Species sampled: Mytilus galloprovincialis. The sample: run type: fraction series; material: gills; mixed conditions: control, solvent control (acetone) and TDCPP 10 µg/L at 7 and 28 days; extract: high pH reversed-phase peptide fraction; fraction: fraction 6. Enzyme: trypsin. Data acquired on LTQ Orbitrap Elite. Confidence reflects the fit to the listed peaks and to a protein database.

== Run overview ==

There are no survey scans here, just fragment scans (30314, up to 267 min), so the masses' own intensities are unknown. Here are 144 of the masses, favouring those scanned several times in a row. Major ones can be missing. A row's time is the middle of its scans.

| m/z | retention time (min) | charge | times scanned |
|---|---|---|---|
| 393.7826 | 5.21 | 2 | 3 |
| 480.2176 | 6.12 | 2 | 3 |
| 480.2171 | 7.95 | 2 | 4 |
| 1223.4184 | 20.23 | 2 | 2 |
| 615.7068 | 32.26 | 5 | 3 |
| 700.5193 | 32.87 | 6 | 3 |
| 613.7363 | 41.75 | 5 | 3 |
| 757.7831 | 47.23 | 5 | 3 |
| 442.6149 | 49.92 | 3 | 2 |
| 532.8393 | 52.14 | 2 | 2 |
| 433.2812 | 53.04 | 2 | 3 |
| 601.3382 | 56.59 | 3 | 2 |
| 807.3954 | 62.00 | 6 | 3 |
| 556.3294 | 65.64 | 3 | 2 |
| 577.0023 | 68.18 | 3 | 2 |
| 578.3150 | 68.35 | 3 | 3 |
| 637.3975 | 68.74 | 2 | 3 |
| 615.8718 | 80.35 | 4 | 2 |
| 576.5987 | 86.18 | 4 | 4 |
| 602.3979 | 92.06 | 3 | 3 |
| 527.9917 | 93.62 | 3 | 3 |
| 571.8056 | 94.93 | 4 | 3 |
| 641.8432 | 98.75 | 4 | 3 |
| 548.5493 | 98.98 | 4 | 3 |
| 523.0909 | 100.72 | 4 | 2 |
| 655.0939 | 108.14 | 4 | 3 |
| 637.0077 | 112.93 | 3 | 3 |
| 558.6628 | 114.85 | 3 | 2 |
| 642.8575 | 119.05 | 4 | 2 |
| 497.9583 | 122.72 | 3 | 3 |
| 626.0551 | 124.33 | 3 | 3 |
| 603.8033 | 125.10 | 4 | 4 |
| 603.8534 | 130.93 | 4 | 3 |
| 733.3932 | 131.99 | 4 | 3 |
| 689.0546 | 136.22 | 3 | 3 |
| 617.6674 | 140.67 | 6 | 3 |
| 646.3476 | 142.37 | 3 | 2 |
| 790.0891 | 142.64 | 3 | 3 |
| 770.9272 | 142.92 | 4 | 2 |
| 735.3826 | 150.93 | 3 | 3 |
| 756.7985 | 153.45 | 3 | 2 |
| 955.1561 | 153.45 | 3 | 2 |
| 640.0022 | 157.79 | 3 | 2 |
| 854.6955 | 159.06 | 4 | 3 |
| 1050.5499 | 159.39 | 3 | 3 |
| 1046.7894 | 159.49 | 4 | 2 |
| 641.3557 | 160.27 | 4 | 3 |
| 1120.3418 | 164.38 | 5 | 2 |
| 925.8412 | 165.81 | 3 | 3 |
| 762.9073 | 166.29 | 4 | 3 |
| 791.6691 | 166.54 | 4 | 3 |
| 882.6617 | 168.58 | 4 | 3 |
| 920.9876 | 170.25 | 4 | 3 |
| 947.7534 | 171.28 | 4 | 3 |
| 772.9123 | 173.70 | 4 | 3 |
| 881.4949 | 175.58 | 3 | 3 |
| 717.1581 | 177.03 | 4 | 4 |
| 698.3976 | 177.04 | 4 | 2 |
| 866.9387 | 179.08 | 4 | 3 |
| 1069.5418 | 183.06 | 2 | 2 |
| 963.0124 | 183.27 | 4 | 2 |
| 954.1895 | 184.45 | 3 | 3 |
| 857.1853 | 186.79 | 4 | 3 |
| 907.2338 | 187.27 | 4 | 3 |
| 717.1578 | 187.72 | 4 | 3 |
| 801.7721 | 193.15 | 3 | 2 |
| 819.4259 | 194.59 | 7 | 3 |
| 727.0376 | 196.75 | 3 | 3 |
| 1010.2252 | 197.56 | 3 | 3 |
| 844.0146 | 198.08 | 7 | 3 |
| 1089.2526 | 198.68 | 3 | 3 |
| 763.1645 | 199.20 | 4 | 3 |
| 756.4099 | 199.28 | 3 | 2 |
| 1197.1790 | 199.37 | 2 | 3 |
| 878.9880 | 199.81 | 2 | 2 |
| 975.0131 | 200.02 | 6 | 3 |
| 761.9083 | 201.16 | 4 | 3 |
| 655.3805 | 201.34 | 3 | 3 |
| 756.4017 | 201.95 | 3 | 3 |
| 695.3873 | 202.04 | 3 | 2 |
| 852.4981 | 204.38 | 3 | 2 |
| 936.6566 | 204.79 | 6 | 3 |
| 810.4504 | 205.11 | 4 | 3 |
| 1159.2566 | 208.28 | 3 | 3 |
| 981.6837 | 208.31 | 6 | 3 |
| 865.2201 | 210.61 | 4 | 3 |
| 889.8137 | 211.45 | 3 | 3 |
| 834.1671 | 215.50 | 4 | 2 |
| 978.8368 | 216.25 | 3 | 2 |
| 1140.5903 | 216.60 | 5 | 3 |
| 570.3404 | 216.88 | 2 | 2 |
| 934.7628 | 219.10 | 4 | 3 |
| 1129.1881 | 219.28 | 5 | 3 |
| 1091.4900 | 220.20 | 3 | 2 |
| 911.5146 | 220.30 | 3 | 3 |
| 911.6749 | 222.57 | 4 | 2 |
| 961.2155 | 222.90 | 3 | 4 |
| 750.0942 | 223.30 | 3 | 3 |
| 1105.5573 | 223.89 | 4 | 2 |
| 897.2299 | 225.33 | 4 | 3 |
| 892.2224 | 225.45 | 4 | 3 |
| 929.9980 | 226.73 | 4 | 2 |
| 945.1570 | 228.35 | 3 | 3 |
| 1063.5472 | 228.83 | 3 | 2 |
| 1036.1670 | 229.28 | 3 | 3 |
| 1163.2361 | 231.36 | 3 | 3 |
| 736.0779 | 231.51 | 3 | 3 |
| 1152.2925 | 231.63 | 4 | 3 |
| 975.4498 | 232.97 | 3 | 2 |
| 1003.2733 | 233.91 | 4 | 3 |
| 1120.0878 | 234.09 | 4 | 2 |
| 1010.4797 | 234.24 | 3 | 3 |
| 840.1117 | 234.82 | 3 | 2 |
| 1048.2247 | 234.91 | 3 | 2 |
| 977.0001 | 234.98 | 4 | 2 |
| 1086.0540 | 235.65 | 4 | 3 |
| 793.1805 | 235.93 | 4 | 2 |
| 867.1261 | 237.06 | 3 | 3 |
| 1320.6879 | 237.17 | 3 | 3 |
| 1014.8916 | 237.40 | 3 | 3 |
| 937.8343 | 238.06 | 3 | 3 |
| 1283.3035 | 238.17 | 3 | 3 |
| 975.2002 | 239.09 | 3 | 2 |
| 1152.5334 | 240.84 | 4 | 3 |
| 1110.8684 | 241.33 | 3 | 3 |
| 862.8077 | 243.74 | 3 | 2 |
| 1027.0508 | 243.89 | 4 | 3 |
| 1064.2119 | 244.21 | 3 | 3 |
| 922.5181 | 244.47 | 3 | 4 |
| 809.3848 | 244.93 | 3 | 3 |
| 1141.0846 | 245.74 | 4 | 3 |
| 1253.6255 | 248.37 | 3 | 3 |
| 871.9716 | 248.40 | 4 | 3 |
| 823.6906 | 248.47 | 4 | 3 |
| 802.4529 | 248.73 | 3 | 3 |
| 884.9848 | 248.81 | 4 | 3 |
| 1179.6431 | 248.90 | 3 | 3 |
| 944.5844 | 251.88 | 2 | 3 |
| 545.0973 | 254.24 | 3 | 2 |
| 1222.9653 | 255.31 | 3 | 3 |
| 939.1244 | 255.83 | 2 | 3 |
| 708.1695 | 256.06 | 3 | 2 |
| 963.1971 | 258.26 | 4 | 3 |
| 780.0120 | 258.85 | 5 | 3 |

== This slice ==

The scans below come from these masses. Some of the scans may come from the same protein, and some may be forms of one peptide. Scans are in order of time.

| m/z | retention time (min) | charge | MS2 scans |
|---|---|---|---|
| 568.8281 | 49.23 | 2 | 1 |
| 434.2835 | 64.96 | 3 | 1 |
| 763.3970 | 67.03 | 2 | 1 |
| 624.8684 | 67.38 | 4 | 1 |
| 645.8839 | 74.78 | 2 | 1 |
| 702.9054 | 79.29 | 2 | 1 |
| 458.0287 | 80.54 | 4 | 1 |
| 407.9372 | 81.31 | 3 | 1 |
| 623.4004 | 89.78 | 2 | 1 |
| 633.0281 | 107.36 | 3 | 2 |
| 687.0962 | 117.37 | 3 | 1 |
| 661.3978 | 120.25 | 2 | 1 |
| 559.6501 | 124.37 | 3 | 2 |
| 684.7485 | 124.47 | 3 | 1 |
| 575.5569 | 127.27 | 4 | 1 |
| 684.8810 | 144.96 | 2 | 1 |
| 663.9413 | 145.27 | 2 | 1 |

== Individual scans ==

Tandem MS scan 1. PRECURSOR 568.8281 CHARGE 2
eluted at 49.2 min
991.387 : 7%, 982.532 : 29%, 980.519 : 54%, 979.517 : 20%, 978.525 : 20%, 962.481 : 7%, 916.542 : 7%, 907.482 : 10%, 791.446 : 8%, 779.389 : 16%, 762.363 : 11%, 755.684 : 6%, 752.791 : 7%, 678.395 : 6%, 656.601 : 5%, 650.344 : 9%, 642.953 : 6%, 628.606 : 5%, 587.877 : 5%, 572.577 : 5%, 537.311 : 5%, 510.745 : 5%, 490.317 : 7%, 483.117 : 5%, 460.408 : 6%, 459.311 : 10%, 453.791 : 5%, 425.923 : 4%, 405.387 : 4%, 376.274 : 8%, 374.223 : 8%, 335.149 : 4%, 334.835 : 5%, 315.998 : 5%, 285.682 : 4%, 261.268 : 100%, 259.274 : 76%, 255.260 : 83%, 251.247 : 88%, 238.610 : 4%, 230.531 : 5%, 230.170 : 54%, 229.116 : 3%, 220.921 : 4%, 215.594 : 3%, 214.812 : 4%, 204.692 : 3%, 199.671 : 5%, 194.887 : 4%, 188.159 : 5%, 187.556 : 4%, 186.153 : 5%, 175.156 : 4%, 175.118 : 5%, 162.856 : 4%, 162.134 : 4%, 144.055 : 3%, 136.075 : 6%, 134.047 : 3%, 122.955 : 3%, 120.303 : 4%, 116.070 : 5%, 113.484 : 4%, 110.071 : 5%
Putative peptide: no peptide assigned

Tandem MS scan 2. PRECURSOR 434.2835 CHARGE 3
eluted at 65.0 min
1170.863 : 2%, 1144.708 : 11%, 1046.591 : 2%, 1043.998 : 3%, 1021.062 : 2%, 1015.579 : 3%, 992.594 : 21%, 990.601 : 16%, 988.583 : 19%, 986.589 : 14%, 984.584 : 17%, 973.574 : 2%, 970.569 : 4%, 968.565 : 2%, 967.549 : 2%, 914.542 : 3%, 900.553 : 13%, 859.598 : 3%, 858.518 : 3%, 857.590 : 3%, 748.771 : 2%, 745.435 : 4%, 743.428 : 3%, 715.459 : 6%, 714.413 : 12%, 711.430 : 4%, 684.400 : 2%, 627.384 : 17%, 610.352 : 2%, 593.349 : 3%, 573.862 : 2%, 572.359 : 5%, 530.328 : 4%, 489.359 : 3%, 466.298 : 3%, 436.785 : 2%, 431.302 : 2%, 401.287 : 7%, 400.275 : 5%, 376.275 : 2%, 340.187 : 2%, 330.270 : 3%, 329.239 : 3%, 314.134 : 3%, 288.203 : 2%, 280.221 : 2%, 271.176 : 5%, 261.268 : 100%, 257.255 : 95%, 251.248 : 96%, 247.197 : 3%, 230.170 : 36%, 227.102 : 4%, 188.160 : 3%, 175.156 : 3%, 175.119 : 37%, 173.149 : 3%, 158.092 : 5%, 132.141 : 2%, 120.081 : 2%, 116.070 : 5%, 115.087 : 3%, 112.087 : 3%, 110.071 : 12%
Putative peptide: (tmt)-K(tmt)SPELLR 99%
Protein: OTU domain-containing protein (MGAL_10B059313, A0A8B6EVV0)
Interpreted peaks: immonium R-NH3 at 112.087 | y1-NH3 at 158.092 | y1 at 175.119 | intact tag at 230.170 | y2-NH3 at 271.176 | y2 at 288.203 | y3 at 401.287 | y4 at 530.328 | y5-NH3 at 610.352 | y5 at 627.384 | y6 at 714.413 | b4 at 900.553

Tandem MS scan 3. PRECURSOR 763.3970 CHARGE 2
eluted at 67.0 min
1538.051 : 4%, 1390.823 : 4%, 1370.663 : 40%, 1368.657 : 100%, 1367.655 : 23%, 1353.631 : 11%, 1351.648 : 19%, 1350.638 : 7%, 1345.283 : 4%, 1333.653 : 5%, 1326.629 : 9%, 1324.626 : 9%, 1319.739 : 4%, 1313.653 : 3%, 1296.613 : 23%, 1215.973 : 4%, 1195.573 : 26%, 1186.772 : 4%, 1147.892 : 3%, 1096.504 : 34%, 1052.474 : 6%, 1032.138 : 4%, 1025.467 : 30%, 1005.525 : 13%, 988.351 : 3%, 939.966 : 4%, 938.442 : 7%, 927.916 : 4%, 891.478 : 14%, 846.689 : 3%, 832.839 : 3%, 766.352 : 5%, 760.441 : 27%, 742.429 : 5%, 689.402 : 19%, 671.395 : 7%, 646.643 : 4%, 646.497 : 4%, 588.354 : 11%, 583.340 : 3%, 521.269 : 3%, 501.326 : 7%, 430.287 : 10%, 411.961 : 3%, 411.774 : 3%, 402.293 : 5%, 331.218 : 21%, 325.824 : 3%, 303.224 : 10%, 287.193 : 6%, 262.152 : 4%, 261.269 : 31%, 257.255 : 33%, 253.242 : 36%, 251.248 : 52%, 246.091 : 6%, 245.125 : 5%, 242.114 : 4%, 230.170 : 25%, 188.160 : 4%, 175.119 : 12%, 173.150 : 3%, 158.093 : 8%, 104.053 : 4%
Putative peptide: (tmt)-TVASTAMNATSSR 99%
Protein: Kinesin-like protein 6 (MGAL_10B076304, A0A8B6FW02)
Interpreted peaks: immonium M at 104.053 | y1-NH3 at 158.093 | y1 at 175.119 | intact tag at 230.170 | y2-NH3 at 245.125 | y2 at 262.152 | a1 at 303.224 | b1 at 331.218 | a2 at 402.293 | b2 at 430.287 | b3 at 501.326 | y5 at 521.269 | b4 at 588.354 | b5-H2O at 671.395 | b5 at 689.402 | b6-H2O at 742.429 | b6 at 760.441 | y7 at 766.352 | b7 at 891.478 | y9 at 938.442 | b8 at 1005.525 | y10 at 1025.467 | y11 at 1096.504 | y12 at 1195.573 | b12-H2O at 1333.653

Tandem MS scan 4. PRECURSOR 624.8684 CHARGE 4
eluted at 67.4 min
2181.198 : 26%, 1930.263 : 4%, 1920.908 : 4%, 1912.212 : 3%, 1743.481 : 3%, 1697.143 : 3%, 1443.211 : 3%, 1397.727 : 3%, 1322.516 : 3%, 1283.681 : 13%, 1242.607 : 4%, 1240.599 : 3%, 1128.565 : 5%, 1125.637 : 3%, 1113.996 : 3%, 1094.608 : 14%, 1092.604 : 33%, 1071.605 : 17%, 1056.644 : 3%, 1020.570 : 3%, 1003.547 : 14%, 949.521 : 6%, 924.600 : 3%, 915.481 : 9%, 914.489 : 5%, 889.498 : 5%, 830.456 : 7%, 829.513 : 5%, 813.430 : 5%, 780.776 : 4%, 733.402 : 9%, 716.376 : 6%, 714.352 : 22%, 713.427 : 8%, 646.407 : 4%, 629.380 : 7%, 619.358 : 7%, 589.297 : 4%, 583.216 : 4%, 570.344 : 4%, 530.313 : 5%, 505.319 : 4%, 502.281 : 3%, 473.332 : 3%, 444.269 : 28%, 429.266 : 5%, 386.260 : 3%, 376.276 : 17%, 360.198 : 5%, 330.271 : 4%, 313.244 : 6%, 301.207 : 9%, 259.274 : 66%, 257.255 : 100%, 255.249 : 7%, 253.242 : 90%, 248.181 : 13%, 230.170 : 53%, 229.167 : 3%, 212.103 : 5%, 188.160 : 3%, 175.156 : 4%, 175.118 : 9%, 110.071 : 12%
Putative peptide: (tmt)-AQTVK(tmt)INPDK(tmt)PQENAR 90%
Protein: Methenyltetrahydrofolate synthase domain-containing protein (MGAL_10B085656, A0A8B6HRA5)
Interpreted peaks: y1 at 175.118 | intact tag at 230.170 | b1 at 301.207 | y3 at 360.198 | b2 at 429.266 | b3 at 530.313 | b4 at 629.380 | b9^2 at 713.427 | y6 at 714.352 | y7 at 1071.605 | y9 at 1283.681 | y10 at 1397.727

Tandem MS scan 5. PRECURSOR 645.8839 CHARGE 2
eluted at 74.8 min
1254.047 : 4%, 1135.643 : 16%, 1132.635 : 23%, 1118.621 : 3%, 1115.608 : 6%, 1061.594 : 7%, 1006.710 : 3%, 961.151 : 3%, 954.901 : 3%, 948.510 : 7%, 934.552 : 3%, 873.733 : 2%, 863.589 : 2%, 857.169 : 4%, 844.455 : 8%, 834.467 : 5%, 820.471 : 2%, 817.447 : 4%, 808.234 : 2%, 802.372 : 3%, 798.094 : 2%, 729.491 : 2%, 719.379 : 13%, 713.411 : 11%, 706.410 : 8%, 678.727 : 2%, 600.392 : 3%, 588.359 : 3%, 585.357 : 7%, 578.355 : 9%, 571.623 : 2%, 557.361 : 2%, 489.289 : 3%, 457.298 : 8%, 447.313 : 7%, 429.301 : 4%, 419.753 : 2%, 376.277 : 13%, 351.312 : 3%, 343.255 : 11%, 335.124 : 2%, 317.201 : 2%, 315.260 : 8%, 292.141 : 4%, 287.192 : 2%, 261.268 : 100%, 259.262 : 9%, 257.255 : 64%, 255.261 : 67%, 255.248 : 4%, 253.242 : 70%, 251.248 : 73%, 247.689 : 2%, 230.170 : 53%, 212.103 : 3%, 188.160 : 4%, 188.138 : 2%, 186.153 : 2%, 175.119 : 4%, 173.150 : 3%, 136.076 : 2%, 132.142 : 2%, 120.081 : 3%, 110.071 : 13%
Putative peptide: (tmt)-LNQQMAK(tmt) 99%
Protein: Signal recognition particle 54 kDa protein (MGAL_10B023457, A0A8B6CYN1)
Interpreted peaks: intact tag at 230.170 | a1 at 315.260 | b1 at 343.255 | y1 at 376.277 | a2 at 429.301 | y2 at 447.313 | b2 at 457.298 | a3 at 557.361 | y3 at 578.355 | b3 at 585.357 | y4 at 706.410 | b4 at 713.411 | y5-NH3 at 817.447 | y5 at 834.467 | b5 at 844.455 | y6 at 948.510

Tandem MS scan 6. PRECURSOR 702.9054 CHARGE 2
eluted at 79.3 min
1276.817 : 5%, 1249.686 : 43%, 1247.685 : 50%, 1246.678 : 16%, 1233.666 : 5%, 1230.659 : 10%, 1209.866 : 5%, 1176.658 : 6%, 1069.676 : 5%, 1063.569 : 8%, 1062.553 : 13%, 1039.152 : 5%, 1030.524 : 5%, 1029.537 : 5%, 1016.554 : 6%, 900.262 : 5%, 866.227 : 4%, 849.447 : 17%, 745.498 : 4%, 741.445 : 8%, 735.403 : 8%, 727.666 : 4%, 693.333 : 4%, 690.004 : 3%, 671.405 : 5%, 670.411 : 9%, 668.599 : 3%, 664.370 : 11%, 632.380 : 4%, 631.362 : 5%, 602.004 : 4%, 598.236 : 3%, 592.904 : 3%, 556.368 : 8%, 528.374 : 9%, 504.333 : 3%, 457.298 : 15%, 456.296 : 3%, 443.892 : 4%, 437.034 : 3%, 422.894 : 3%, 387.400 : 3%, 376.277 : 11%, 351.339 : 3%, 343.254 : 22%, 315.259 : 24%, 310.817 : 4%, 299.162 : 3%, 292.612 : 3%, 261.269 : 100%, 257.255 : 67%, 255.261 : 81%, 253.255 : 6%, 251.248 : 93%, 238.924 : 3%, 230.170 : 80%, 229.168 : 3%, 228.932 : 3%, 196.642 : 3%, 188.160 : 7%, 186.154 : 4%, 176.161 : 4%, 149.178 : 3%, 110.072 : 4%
Putative peptide: (tmt)-INVNAC(cam)QK(tmt) 99%
Protein: OTU domain-containing protein (MGAL_10B059313, A0A8B6EVV0)
Interpreted peaks: intact tag at 230.170 | a1 at 315.259 | b1 at 343.254 | y1 at 376.277 | b2 at 457.298 | y2 at 504.333 | a3 at 528.374 | b3 at 556.368 | y3 at 664.370 | b4 at 670.411 | y4 at 735.403 | b5 at 741.445 | y5 at 849.447 | b7 at 1029.537 | y7 at 1062.553

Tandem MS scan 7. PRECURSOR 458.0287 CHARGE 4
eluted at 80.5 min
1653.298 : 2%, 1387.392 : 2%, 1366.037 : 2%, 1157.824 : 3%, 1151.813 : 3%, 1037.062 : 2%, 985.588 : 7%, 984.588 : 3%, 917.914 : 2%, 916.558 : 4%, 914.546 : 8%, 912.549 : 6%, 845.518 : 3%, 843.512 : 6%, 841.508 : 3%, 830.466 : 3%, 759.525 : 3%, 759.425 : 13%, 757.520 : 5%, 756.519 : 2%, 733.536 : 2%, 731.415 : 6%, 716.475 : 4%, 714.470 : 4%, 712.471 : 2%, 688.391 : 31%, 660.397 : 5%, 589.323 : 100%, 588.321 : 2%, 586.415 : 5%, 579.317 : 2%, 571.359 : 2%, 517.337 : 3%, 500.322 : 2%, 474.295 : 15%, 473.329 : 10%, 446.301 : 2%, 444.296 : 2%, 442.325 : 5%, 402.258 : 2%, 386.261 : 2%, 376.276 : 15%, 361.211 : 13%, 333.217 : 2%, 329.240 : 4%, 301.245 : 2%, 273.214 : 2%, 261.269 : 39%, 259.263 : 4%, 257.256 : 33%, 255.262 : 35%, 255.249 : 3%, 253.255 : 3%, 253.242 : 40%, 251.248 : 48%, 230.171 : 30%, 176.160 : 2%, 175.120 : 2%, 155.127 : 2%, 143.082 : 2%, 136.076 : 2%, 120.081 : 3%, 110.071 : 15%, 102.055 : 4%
Putative peptide: (tmt)-MLDVAAEHK(tmt)K(tmt) 99%
Protein: Kinesin-like protein 6 (MGAL_10B076304, A0A8B6FW02)
Interpreted peaks: immonium E at 102.055 | immonium H at 110.071 | intact tag at 230.171 | a1 at 333.217 | b1 at 361.211 | y1 at 376.276 | a2 at 446.301 | b2 at 474.295 | y4^2 at 500.322 | y6^2 at 571.359 | b3 at 589.323 | a4 at 660.397 | b4 at 688.391 | y2 at 733.536 | b5 at 759.425 | b6 at 830.466

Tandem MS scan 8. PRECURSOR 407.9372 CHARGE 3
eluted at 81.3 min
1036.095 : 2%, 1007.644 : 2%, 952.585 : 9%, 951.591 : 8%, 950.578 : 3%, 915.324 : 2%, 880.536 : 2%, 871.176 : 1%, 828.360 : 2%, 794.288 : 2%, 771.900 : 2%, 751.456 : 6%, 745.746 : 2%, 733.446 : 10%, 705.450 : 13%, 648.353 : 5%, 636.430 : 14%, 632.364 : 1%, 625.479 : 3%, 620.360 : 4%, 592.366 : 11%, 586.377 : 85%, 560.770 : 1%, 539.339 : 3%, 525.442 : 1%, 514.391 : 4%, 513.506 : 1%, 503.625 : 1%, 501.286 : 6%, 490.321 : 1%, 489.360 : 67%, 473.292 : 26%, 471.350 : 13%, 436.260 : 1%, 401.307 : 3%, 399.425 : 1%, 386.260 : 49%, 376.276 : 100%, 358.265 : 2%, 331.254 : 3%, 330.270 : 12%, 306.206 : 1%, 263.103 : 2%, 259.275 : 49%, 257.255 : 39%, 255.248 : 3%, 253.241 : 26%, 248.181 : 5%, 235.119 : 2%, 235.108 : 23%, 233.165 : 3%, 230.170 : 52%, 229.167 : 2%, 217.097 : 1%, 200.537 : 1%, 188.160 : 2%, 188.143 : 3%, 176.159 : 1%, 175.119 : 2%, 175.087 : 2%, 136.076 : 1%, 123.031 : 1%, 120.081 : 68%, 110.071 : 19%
Putative peptide: (tmt)-ATALFIK(tmt) 40%
Protein: Uncharacterized protein (MGAL_10B027517, A0A8B6GTC9), if the peptide is right
Interpreted peaks: immonium F at 120.081 | intact tag at 230.170 | y1-H2O at 358.265 | y1 at 376.276 | y2-H2O at 471.350 | b3 at 473.292 | y2 at 489.360 | b4 at 586.377 | y3 at 636.430 | a5 at 705.450 | b5 at 733.446

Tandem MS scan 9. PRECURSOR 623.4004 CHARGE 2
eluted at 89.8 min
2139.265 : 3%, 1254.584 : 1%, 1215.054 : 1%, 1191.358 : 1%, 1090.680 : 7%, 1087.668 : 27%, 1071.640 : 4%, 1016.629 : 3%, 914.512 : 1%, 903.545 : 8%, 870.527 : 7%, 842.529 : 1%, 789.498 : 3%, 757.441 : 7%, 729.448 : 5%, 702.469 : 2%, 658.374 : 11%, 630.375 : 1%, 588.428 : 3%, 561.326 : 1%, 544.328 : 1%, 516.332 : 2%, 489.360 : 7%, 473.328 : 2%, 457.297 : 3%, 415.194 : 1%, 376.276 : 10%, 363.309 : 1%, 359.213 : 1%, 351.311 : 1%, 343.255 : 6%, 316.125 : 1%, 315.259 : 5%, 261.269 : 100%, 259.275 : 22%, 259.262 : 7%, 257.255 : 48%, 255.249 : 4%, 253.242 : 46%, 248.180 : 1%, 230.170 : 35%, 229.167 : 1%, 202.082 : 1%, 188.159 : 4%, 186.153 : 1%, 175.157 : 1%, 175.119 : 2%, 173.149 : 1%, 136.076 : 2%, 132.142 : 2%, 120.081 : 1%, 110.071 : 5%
Putative peptide: (tmt)-LNSNVIK(tmt) 50% or (tmt)-INSNVLK(tmt) 50%
The I/L forms fit the peaks equally well.
Protein: Transformation/transcription domain-associated protein (MGAL_10B012477, A0A8B6F398)
Interpreted peaks (best match): intact tag at 230.170 | a1 at 315.259 | b1 at 343.255 | y1 at 376.276 | b2 at 457.297 | y2 at 489.360 | a3 at 516.332 | b3 at 544.328 | y3 at 588.428 | a4 at 630.375 | b4 at 658.374 | y4 at 702.469 | a5 at 729.448 | b5 at 757.441 | y5 at 789.498 | a6 at 842.529 | b6 at 870.527 | y6 at 903.545

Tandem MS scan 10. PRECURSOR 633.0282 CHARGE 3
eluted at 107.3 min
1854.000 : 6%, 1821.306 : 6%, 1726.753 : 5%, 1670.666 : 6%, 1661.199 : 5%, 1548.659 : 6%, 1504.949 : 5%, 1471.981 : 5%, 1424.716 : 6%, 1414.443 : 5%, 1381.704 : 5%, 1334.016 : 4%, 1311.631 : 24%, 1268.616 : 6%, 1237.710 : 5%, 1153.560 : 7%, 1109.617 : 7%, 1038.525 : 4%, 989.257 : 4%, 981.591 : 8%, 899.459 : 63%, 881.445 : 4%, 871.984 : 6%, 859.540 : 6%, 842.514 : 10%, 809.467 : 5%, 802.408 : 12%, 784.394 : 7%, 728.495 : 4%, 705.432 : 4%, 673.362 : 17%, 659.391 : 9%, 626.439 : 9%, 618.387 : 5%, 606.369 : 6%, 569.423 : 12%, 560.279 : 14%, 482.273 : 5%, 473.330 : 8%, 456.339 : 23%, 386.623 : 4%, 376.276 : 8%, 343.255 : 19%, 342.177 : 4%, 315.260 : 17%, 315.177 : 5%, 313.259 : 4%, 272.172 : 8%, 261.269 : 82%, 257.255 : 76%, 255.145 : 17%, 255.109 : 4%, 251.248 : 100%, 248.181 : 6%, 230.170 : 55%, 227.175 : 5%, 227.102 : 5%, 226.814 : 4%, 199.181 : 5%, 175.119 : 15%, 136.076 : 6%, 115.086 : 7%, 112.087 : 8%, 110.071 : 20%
Putative peptide: (tmt)-ILLGTDRPELSNSPR 99%
Protein: C-Jun-amino-terminal kinase-interacting protein 4 (MGAL_10B091529, A0A8B6HCI1)
Interpreted peaks: immonium R-NH3 at 112.087 | y1 at 175.119 | intact tag at 230.170 | y2-NH3 at 255.145 | y2 at 272.172 | a1 at 315.260 | y3-NH3 at 342.177 | b1 at 343.255 | b2 at 456.339 | y5 at 560.279 | b3 at 569.423 | b4 at 626.439 | y6 at 673.362 | y7-H2O at 784.394 | y7 at 802.408 | b6 at 842.514 | y8-H2O at 881.445 | y8 at 899.459 | b7-NH3 at 981.591 | y9-NH3 at 1038.525 | y10-NH3 at 1153.560 | y12-NH3 at 1311.631 | y13-NH3 at 1424.716

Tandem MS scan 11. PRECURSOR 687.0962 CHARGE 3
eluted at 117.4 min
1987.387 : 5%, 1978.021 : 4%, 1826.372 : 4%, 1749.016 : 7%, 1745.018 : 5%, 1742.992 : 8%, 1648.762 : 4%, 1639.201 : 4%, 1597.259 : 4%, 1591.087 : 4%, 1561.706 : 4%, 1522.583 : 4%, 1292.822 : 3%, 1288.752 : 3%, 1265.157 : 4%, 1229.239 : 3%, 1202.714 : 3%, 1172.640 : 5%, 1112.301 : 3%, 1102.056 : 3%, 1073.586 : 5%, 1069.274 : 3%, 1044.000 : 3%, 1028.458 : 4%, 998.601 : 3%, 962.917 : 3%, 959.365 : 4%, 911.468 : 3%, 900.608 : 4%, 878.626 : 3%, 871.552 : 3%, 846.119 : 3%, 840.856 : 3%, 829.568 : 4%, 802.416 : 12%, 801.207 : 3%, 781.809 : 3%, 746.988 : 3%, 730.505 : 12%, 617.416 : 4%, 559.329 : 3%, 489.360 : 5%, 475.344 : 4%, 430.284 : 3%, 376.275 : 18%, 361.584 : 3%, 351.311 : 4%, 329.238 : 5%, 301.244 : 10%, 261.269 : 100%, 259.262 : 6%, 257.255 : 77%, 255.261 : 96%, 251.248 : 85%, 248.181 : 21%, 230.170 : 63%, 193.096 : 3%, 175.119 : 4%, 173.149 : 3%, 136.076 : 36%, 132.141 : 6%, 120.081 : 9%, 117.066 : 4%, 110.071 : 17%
Putative peptide: (tmt)-VTEQDK(tmt)AVLQLK(tmt) 90%
Protein: Charged multivesicular body protein 6 (MGAL_10B068798, A0A8B6F624)
Interpreted peaks: intact tag at 230.170 | a1 at 301.244 | b1 at 329.238 | y1 at 376.275 | b2 at 430.284 | y2 at 489.360 | b3 at 559.329 | y3 at 617.416 | y4 at 730.505 | b5 at 802.416 | y5 at 829.568 | y6 at 900.608

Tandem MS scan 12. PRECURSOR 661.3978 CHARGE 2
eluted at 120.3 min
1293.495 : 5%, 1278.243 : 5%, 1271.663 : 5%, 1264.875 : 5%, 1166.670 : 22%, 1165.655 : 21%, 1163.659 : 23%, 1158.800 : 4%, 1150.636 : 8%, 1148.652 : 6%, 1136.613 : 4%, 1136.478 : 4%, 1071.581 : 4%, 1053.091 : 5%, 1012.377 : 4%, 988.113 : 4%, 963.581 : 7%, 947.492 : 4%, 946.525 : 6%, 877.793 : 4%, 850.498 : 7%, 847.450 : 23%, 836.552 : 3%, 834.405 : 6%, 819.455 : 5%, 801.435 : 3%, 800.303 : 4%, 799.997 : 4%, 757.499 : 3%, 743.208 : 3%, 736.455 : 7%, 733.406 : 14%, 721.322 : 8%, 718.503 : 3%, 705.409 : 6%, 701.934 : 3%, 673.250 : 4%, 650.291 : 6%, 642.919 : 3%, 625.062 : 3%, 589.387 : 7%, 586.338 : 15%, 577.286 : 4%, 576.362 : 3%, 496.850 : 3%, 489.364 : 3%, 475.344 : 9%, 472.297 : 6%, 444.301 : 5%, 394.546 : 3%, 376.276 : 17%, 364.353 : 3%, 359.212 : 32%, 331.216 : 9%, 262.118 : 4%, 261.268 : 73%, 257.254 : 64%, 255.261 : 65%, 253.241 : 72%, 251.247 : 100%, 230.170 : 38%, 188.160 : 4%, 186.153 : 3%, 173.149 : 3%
Putative peptide: (tmt)-ELNFNVK(tmt) 99%
Protein: Kinesin-like protein 6 (MGAL_10B076304, A0A8B6FW02)
Interpreted peaks: intact tag at 230.170 | a1 at 331.216 | b1 at 359.212 | y1 at 376.276 | a2 at 444.301 | b2 at 472.297 | y2 at 475.344 | b3 at 586.338 | y3 at 589.387 | a4 at 705.409 | b4 at 733.406 | y4 at 736.455 | a5 at 819.455 | b5 at 847.450 | y5 at 850.498 | b6 at 946.525 | y6 at 963.581

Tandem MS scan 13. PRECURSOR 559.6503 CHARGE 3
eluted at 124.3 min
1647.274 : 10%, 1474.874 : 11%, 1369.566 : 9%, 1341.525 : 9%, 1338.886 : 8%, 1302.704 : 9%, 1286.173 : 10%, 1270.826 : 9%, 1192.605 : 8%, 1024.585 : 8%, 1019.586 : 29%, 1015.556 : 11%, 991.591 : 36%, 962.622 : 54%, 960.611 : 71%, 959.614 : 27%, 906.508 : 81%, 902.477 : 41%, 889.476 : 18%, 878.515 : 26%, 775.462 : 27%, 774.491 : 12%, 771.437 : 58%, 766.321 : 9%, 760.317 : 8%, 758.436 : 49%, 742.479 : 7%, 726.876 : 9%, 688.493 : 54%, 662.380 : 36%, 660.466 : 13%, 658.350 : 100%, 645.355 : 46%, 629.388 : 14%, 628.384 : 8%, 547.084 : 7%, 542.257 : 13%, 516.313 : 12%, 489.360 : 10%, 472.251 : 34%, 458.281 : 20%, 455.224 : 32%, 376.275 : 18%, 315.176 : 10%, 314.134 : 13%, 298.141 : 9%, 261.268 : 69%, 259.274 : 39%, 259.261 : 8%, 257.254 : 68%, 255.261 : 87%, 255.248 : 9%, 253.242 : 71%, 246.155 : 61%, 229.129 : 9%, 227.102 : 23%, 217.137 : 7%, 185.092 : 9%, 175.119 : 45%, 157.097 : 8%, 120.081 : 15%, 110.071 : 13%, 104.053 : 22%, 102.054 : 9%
Putative peptide: (tmt)-RFEIMIVSPEAR 99%
Protein: Kinesin-like protein 6 (MGAL_10B076304, A0A8B6FW02)
Interpreted peaks: immonium E at 102.054 | immonium M at 104.053 | immonium F at 120.081 | SP-CO internal at 157.097 | y1 at 175.119 | SP internal at 185.092 | PE internal at 227.102 | y2-NH3 at 229.129 | y2 at 246.155 | PEA internal at 298.141 | SPE internal at 314.134 | y4-NH3 at 455.224 | y4 at 472.251 | b2-NH3 at 516.313 | y5-NH3 at 542.257 | b3-NH3 at 645.355 | y6 at 658.350 | b3 at 662.380 | b4-NH3 at 758.436 | y7 at 771.437 | b4 at 775.462 | a5 at 878.515 | b5-NH3 at 889.476 | y8 at 902.477 | b5 at 906.508 | a6 at 991.591 | y9 at 1015.556 | b6 at 1019.586

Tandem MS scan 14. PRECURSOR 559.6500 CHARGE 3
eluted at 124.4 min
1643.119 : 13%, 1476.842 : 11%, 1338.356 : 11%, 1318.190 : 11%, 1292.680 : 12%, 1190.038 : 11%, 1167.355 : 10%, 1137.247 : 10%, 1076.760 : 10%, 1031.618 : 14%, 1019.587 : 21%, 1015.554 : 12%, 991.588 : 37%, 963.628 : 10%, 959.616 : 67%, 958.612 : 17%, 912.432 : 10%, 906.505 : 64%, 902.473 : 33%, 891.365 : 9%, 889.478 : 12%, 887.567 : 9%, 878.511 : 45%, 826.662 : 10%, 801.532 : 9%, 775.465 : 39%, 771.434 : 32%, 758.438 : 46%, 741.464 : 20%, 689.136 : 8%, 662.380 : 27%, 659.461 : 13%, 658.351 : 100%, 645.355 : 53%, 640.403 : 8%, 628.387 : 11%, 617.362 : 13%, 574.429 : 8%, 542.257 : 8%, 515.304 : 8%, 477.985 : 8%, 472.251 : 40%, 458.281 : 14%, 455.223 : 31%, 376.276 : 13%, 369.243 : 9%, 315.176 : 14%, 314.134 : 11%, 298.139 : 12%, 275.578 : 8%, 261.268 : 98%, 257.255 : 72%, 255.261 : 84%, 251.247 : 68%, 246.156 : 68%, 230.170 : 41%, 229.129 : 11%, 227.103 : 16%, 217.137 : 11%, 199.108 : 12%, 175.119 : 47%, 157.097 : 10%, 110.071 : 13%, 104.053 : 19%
Same precursor as scan 13 and at about the same time. Recurring here: scan 13's b6, y1, y2, y4, y6, y7, y8 and y9.
Putative peptide: (tmt)-RFEIMIVSPEAR 99%
Protein: Kinesin-like protein 6 (MGAL_10B076304, A0A8B6FW02)
Interpreted peaks: immonium M at 104.053 | y1 at 175.119 | PE-CO internal at 199.108 | PE internal at 227.103 | y2-NH3 at 229.129 | intact tag at 230.170 | y2 at 246.156 | PEA internal at 298.139 | SPE internal at 314.134 | y4-NH3 at 455.223 | y4 at 472.251 | y5-NH3 at 542.257 | b3-NH3 at 645.355 | y6 at 658.351 | b3 at 662.380 | b4-NH3 at 758.438 | y7 at 771.434 | b4 at 775.465 | a5 at 878.511 | b5-NH3 at 889.478 | y8 at 902.473 | b5 at 906.505 | a6 at 991.588 | y9 at 1015.554 | b6 at 1019.587

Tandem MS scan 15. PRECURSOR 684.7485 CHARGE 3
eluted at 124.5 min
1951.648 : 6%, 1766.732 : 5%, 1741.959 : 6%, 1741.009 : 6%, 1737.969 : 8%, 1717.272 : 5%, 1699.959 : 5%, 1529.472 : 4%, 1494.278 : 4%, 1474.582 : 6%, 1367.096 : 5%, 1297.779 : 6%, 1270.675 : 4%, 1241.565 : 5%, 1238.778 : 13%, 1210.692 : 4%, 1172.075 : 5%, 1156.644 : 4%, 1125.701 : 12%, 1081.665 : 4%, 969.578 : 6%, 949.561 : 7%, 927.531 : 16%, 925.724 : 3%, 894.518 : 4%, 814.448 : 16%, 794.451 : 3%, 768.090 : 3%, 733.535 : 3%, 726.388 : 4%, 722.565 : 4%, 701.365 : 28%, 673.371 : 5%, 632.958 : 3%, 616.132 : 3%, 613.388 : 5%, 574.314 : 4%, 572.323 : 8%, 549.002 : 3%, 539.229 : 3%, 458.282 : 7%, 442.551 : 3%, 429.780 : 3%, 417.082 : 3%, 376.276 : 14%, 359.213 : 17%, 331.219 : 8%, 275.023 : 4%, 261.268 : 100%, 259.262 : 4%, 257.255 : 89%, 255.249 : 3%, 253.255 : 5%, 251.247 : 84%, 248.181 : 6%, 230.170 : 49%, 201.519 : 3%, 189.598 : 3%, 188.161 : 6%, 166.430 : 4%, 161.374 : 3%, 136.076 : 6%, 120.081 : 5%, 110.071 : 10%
Putative peptide: (tmt)-EVNELLTQYK(tmt)K(tmt) 99%
Protein: Signal recognition particle 54 kDa protein (MGAL_10B023457, A0A8B6CYN1)
Interpreted peaks: immonium Y at 136.076 | intact tag at 230.170 | a1 at 331.219 | b1 at 359.213 | y1 at 376.276 | b2 at 458.282 | b3 at 572.323 | a4 at 673.371 | b4 at 701.365 | y2 at 733.535 | b5 at 814.448 | b6 at 927.531 | y5 at 1125.701 | b8 at 1156.644 | y6 at 1238.778

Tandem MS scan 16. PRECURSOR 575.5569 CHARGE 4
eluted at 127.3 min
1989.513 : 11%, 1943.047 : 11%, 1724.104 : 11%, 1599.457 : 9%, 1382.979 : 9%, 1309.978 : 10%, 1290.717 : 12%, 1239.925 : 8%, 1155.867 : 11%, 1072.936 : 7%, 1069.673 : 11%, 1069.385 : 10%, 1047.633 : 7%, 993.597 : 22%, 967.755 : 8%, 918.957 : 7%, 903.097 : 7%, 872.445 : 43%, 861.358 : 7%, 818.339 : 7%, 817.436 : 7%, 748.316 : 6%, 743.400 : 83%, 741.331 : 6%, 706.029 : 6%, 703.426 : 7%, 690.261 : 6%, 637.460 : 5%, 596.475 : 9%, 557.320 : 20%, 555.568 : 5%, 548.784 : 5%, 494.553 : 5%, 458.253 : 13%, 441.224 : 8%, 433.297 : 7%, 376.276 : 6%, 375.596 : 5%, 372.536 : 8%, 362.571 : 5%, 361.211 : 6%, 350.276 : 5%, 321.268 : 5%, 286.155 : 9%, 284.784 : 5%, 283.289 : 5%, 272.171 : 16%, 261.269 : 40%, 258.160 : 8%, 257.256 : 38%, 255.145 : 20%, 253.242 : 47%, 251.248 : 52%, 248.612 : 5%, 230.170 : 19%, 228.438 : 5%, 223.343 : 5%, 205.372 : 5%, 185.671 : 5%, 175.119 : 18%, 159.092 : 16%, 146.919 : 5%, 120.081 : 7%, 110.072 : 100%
Putative peptide: (tmt)-MK(tmt)DLETNHEWVWPR 99%
Protein: Kinesin-like protein 6 (MGAL_10B076304, A0A8B6FW02)
Interpreted peaks: immonium H at 110.072 | immonium W at 159.092 | y1 at 175.119 | intact tag at 230.170 | y2-NH3 at 255.145 | y2 at 272.171 | b1 at 361.211 | y3-NH3 at 441.224 | y3 at 458.253 | y4 at 557.320 | y5 at 743.400 | y6 at 872.445 | b7 at 1290.717

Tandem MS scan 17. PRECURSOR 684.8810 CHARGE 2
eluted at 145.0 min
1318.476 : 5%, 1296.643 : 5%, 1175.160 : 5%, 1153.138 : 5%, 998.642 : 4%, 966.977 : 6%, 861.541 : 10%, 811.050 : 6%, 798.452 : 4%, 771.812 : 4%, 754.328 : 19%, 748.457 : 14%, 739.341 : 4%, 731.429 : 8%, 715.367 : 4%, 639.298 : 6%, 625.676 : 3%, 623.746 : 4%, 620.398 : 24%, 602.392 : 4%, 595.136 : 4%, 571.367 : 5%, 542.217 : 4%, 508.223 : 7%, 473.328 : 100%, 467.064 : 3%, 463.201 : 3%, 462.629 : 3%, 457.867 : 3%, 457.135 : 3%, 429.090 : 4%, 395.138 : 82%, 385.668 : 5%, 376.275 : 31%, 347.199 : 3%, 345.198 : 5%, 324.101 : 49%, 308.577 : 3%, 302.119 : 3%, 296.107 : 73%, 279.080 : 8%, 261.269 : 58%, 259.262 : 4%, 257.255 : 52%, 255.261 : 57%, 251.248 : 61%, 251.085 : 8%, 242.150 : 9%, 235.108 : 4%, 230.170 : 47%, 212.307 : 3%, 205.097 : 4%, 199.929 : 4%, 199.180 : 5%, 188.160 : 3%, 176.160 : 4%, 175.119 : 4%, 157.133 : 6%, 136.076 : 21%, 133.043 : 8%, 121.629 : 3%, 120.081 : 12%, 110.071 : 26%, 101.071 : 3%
Putative peptide: C(cam)YALLQFPK(tmt) 99%
Protein: Methenyltetrahydrofolate synthase domain-containing protein (MGAL_10B085656, A0A8B6HRA5)
Interpreted peaks: immonium Q at 101.071 | immonium F at 120.081 | a1 at 133.043 | immonium Y at 136.076 | intact tag at 230.170 | YA internal at 235.108 | LQ internal at 242.150 | a2 at 296.107 | b2 at 324.101 | y1 at 376.275 | b3 at 395.138 | y2 at 473.328 | b4 at 508.223 | y3 at 620.398 | y4-NH3 at 731.429 | y4 at 748.457 | y5 at 861.541

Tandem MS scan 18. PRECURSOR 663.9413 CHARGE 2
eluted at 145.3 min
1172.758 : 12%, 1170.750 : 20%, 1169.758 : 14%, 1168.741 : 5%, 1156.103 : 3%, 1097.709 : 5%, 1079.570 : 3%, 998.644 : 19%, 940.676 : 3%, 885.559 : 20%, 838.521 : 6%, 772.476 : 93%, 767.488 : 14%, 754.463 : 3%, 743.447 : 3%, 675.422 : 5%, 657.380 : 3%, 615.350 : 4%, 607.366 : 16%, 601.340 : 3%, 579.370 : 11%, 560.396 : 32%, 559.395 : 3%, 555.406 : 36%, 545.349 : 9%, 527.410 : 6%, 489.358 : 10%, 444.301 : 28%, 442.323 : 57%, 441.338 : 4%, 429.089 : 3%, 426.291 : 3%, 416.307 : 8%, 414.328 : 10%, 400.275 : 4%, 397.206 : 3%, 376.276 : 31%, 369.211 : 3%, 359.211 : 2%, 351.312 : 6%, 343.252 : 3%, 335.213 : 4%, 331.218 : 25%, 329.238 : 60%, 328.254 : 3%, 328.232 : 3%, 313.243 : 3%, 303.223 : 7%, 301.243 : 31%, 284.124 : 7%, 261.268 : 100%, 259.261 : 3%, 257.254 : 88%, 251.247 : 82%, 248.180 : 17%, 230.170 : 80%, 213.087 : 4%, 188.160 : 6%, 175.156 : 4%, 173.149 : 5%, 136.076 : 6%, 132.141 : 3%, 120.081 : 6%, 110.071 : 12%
Putative peptide: (tmt)-VILPDALK(tmt) 99%
Protein: TIR domain-containing protein (MGAL_10B091692, A0A8B6CRQ5)
Interpreted peaks: intact tag at 230.170 | PDA internal at 284.124 | a1 at 301.243 | b1 at 329.238 | y1 at 376.276 | LPDA internal at 397.206 | a2 at 414.328 | b2 at 442.323 | y2 at 489.358 | a3 at 527.410 | b3 at 555.406 | y3 at 560.396 | y4 at 675.422 | y5-H2O at 754.463 | b5 at 767.488 | y5 at 772.476 | b6 at 838.521 | y6 at 885.559 | y7 at 998.644

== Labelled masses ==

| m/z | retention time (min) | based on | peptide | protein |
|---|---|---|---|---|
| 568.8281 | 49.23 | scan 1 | unknown | - |
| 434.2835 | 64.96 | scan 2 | (tmt)-K(tmt)SPELLR | OTU domain-containing protein (A0A8B6EVV0) |
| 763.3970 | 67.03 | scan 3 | (tmt)-TVASTAMNATSSR | Kinesin-like protein 6 (A0A8B6FW02) |
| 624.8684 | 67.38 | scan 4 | (tmt)-AQTVK(tmt)INPDK(tmt)PQENAR | Methenyltetrahydrofolate synthase domain-containing protein (A0A8B6HRA5) |
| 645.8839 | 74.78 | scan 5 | (tmt)-LNQQMAK(tmt) | Signal recognition particle 54 kDa protein (A0A8B6CYN1) |
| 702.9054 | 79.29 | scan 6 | (tmt)-INVNAC(cam)QK(tmt) | OTU domain-containing protein (A0A8B6EVV0) |
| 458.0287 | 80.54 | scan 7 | (tmt)-MLDVAAEHK(tmt)K(tmt) | Kinesin-like protein 6 (A0A8B6FW02) |
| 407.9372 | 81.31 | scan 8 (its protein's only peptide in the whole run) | (tmt)-ATALFIK(tmt) (only a guess) | Uncharacterized protein (A0A8B6GTC9), if the peptide is right (rests on one peptide) |
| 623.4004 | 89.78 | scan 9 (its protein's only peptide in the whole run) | (tmt)-LNSNVIK(tmt) (I or L uncertain) | Transformation/transcription domain-associated protein (A0A8B6F398) (rests on one peptide) |
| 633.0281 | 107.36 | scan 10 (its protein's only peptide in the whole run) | (tmt)-ILLGTDRPELSNSPR | C-Jun-amino-terminal kinase-interacting protein 4 (A0A8B6HCI1) (rests on one peptide) |
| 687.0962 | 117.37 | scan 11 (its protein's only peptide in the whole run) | (tmt)-VTEQDK(tmt)AVLQLK(tmt) | Charged multivesicular body protein 6 (A0A8B6F624) (rests on one peptide) |
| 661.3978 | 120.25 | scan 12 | (tmt)-ELNFNVK(tmt) | Kinesin-like protein 6 (A0A8B6FW02) |
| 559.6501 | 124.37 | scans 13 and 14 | (tmt)-RFEIMIVSPEAR | Kinesin-like protein 6 (A0A8B6FW02) |
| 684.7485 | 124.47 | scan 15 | (tmt)-EVNELLTQYK(tmt)K(tmt) | Signal recognition particle 54 kDa protein (A0A8B6CYN1) |
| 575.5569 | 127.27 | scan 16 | (tmt)-MK(tmt)DLETNHEWVWPR | Kinesin-like protein 6 (A0A8B6FW02) |
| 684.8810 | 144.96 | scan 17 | C(cam)YALLQFPK(tmt) | Methenyltetrahydrofolate synthase domain-containing protein (A0A8B6HRA5) |
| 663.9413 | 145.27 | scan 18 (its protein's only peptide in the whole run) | (tmt)-VILPDALK(tmt) | TIR domain-containing protein (A0A8B6CRQ5) (rests on one peptide) |

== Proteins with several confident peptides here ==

- Scans 2 and 6: 2 peptides of OTU domain-containing protein (MGAL_10B059313, A0A8B6EVV0). These scans cover residues 791-798 and 1025-1031 of its 1576 residues.
- Scans 3, 7, 12, 13, 14 and 16: 5 peptides of Kinesin-like protein 6 (MGAL_10B076304, A0A8B6FW02). These scans cover residues 190-202, 604-615, 628-641, 749-755 and 893-902 of its 1037 residues.
- Scans 4 and 17: 2 peptides of Methenyltetrahydrofolate synthase domain-containing protein (MGAL_10B085656, A0A8B6HRA5). These scans cover residues 68-83 and 480-488 of its 542 residues.
- Scans 5 and 15: 2 peptides of Signal recognition particle 54 kDa protein (MGAL_10B023457, A0A8B6CYN1). These scans cover residues 438-448 and 480-486 of its 524 residues.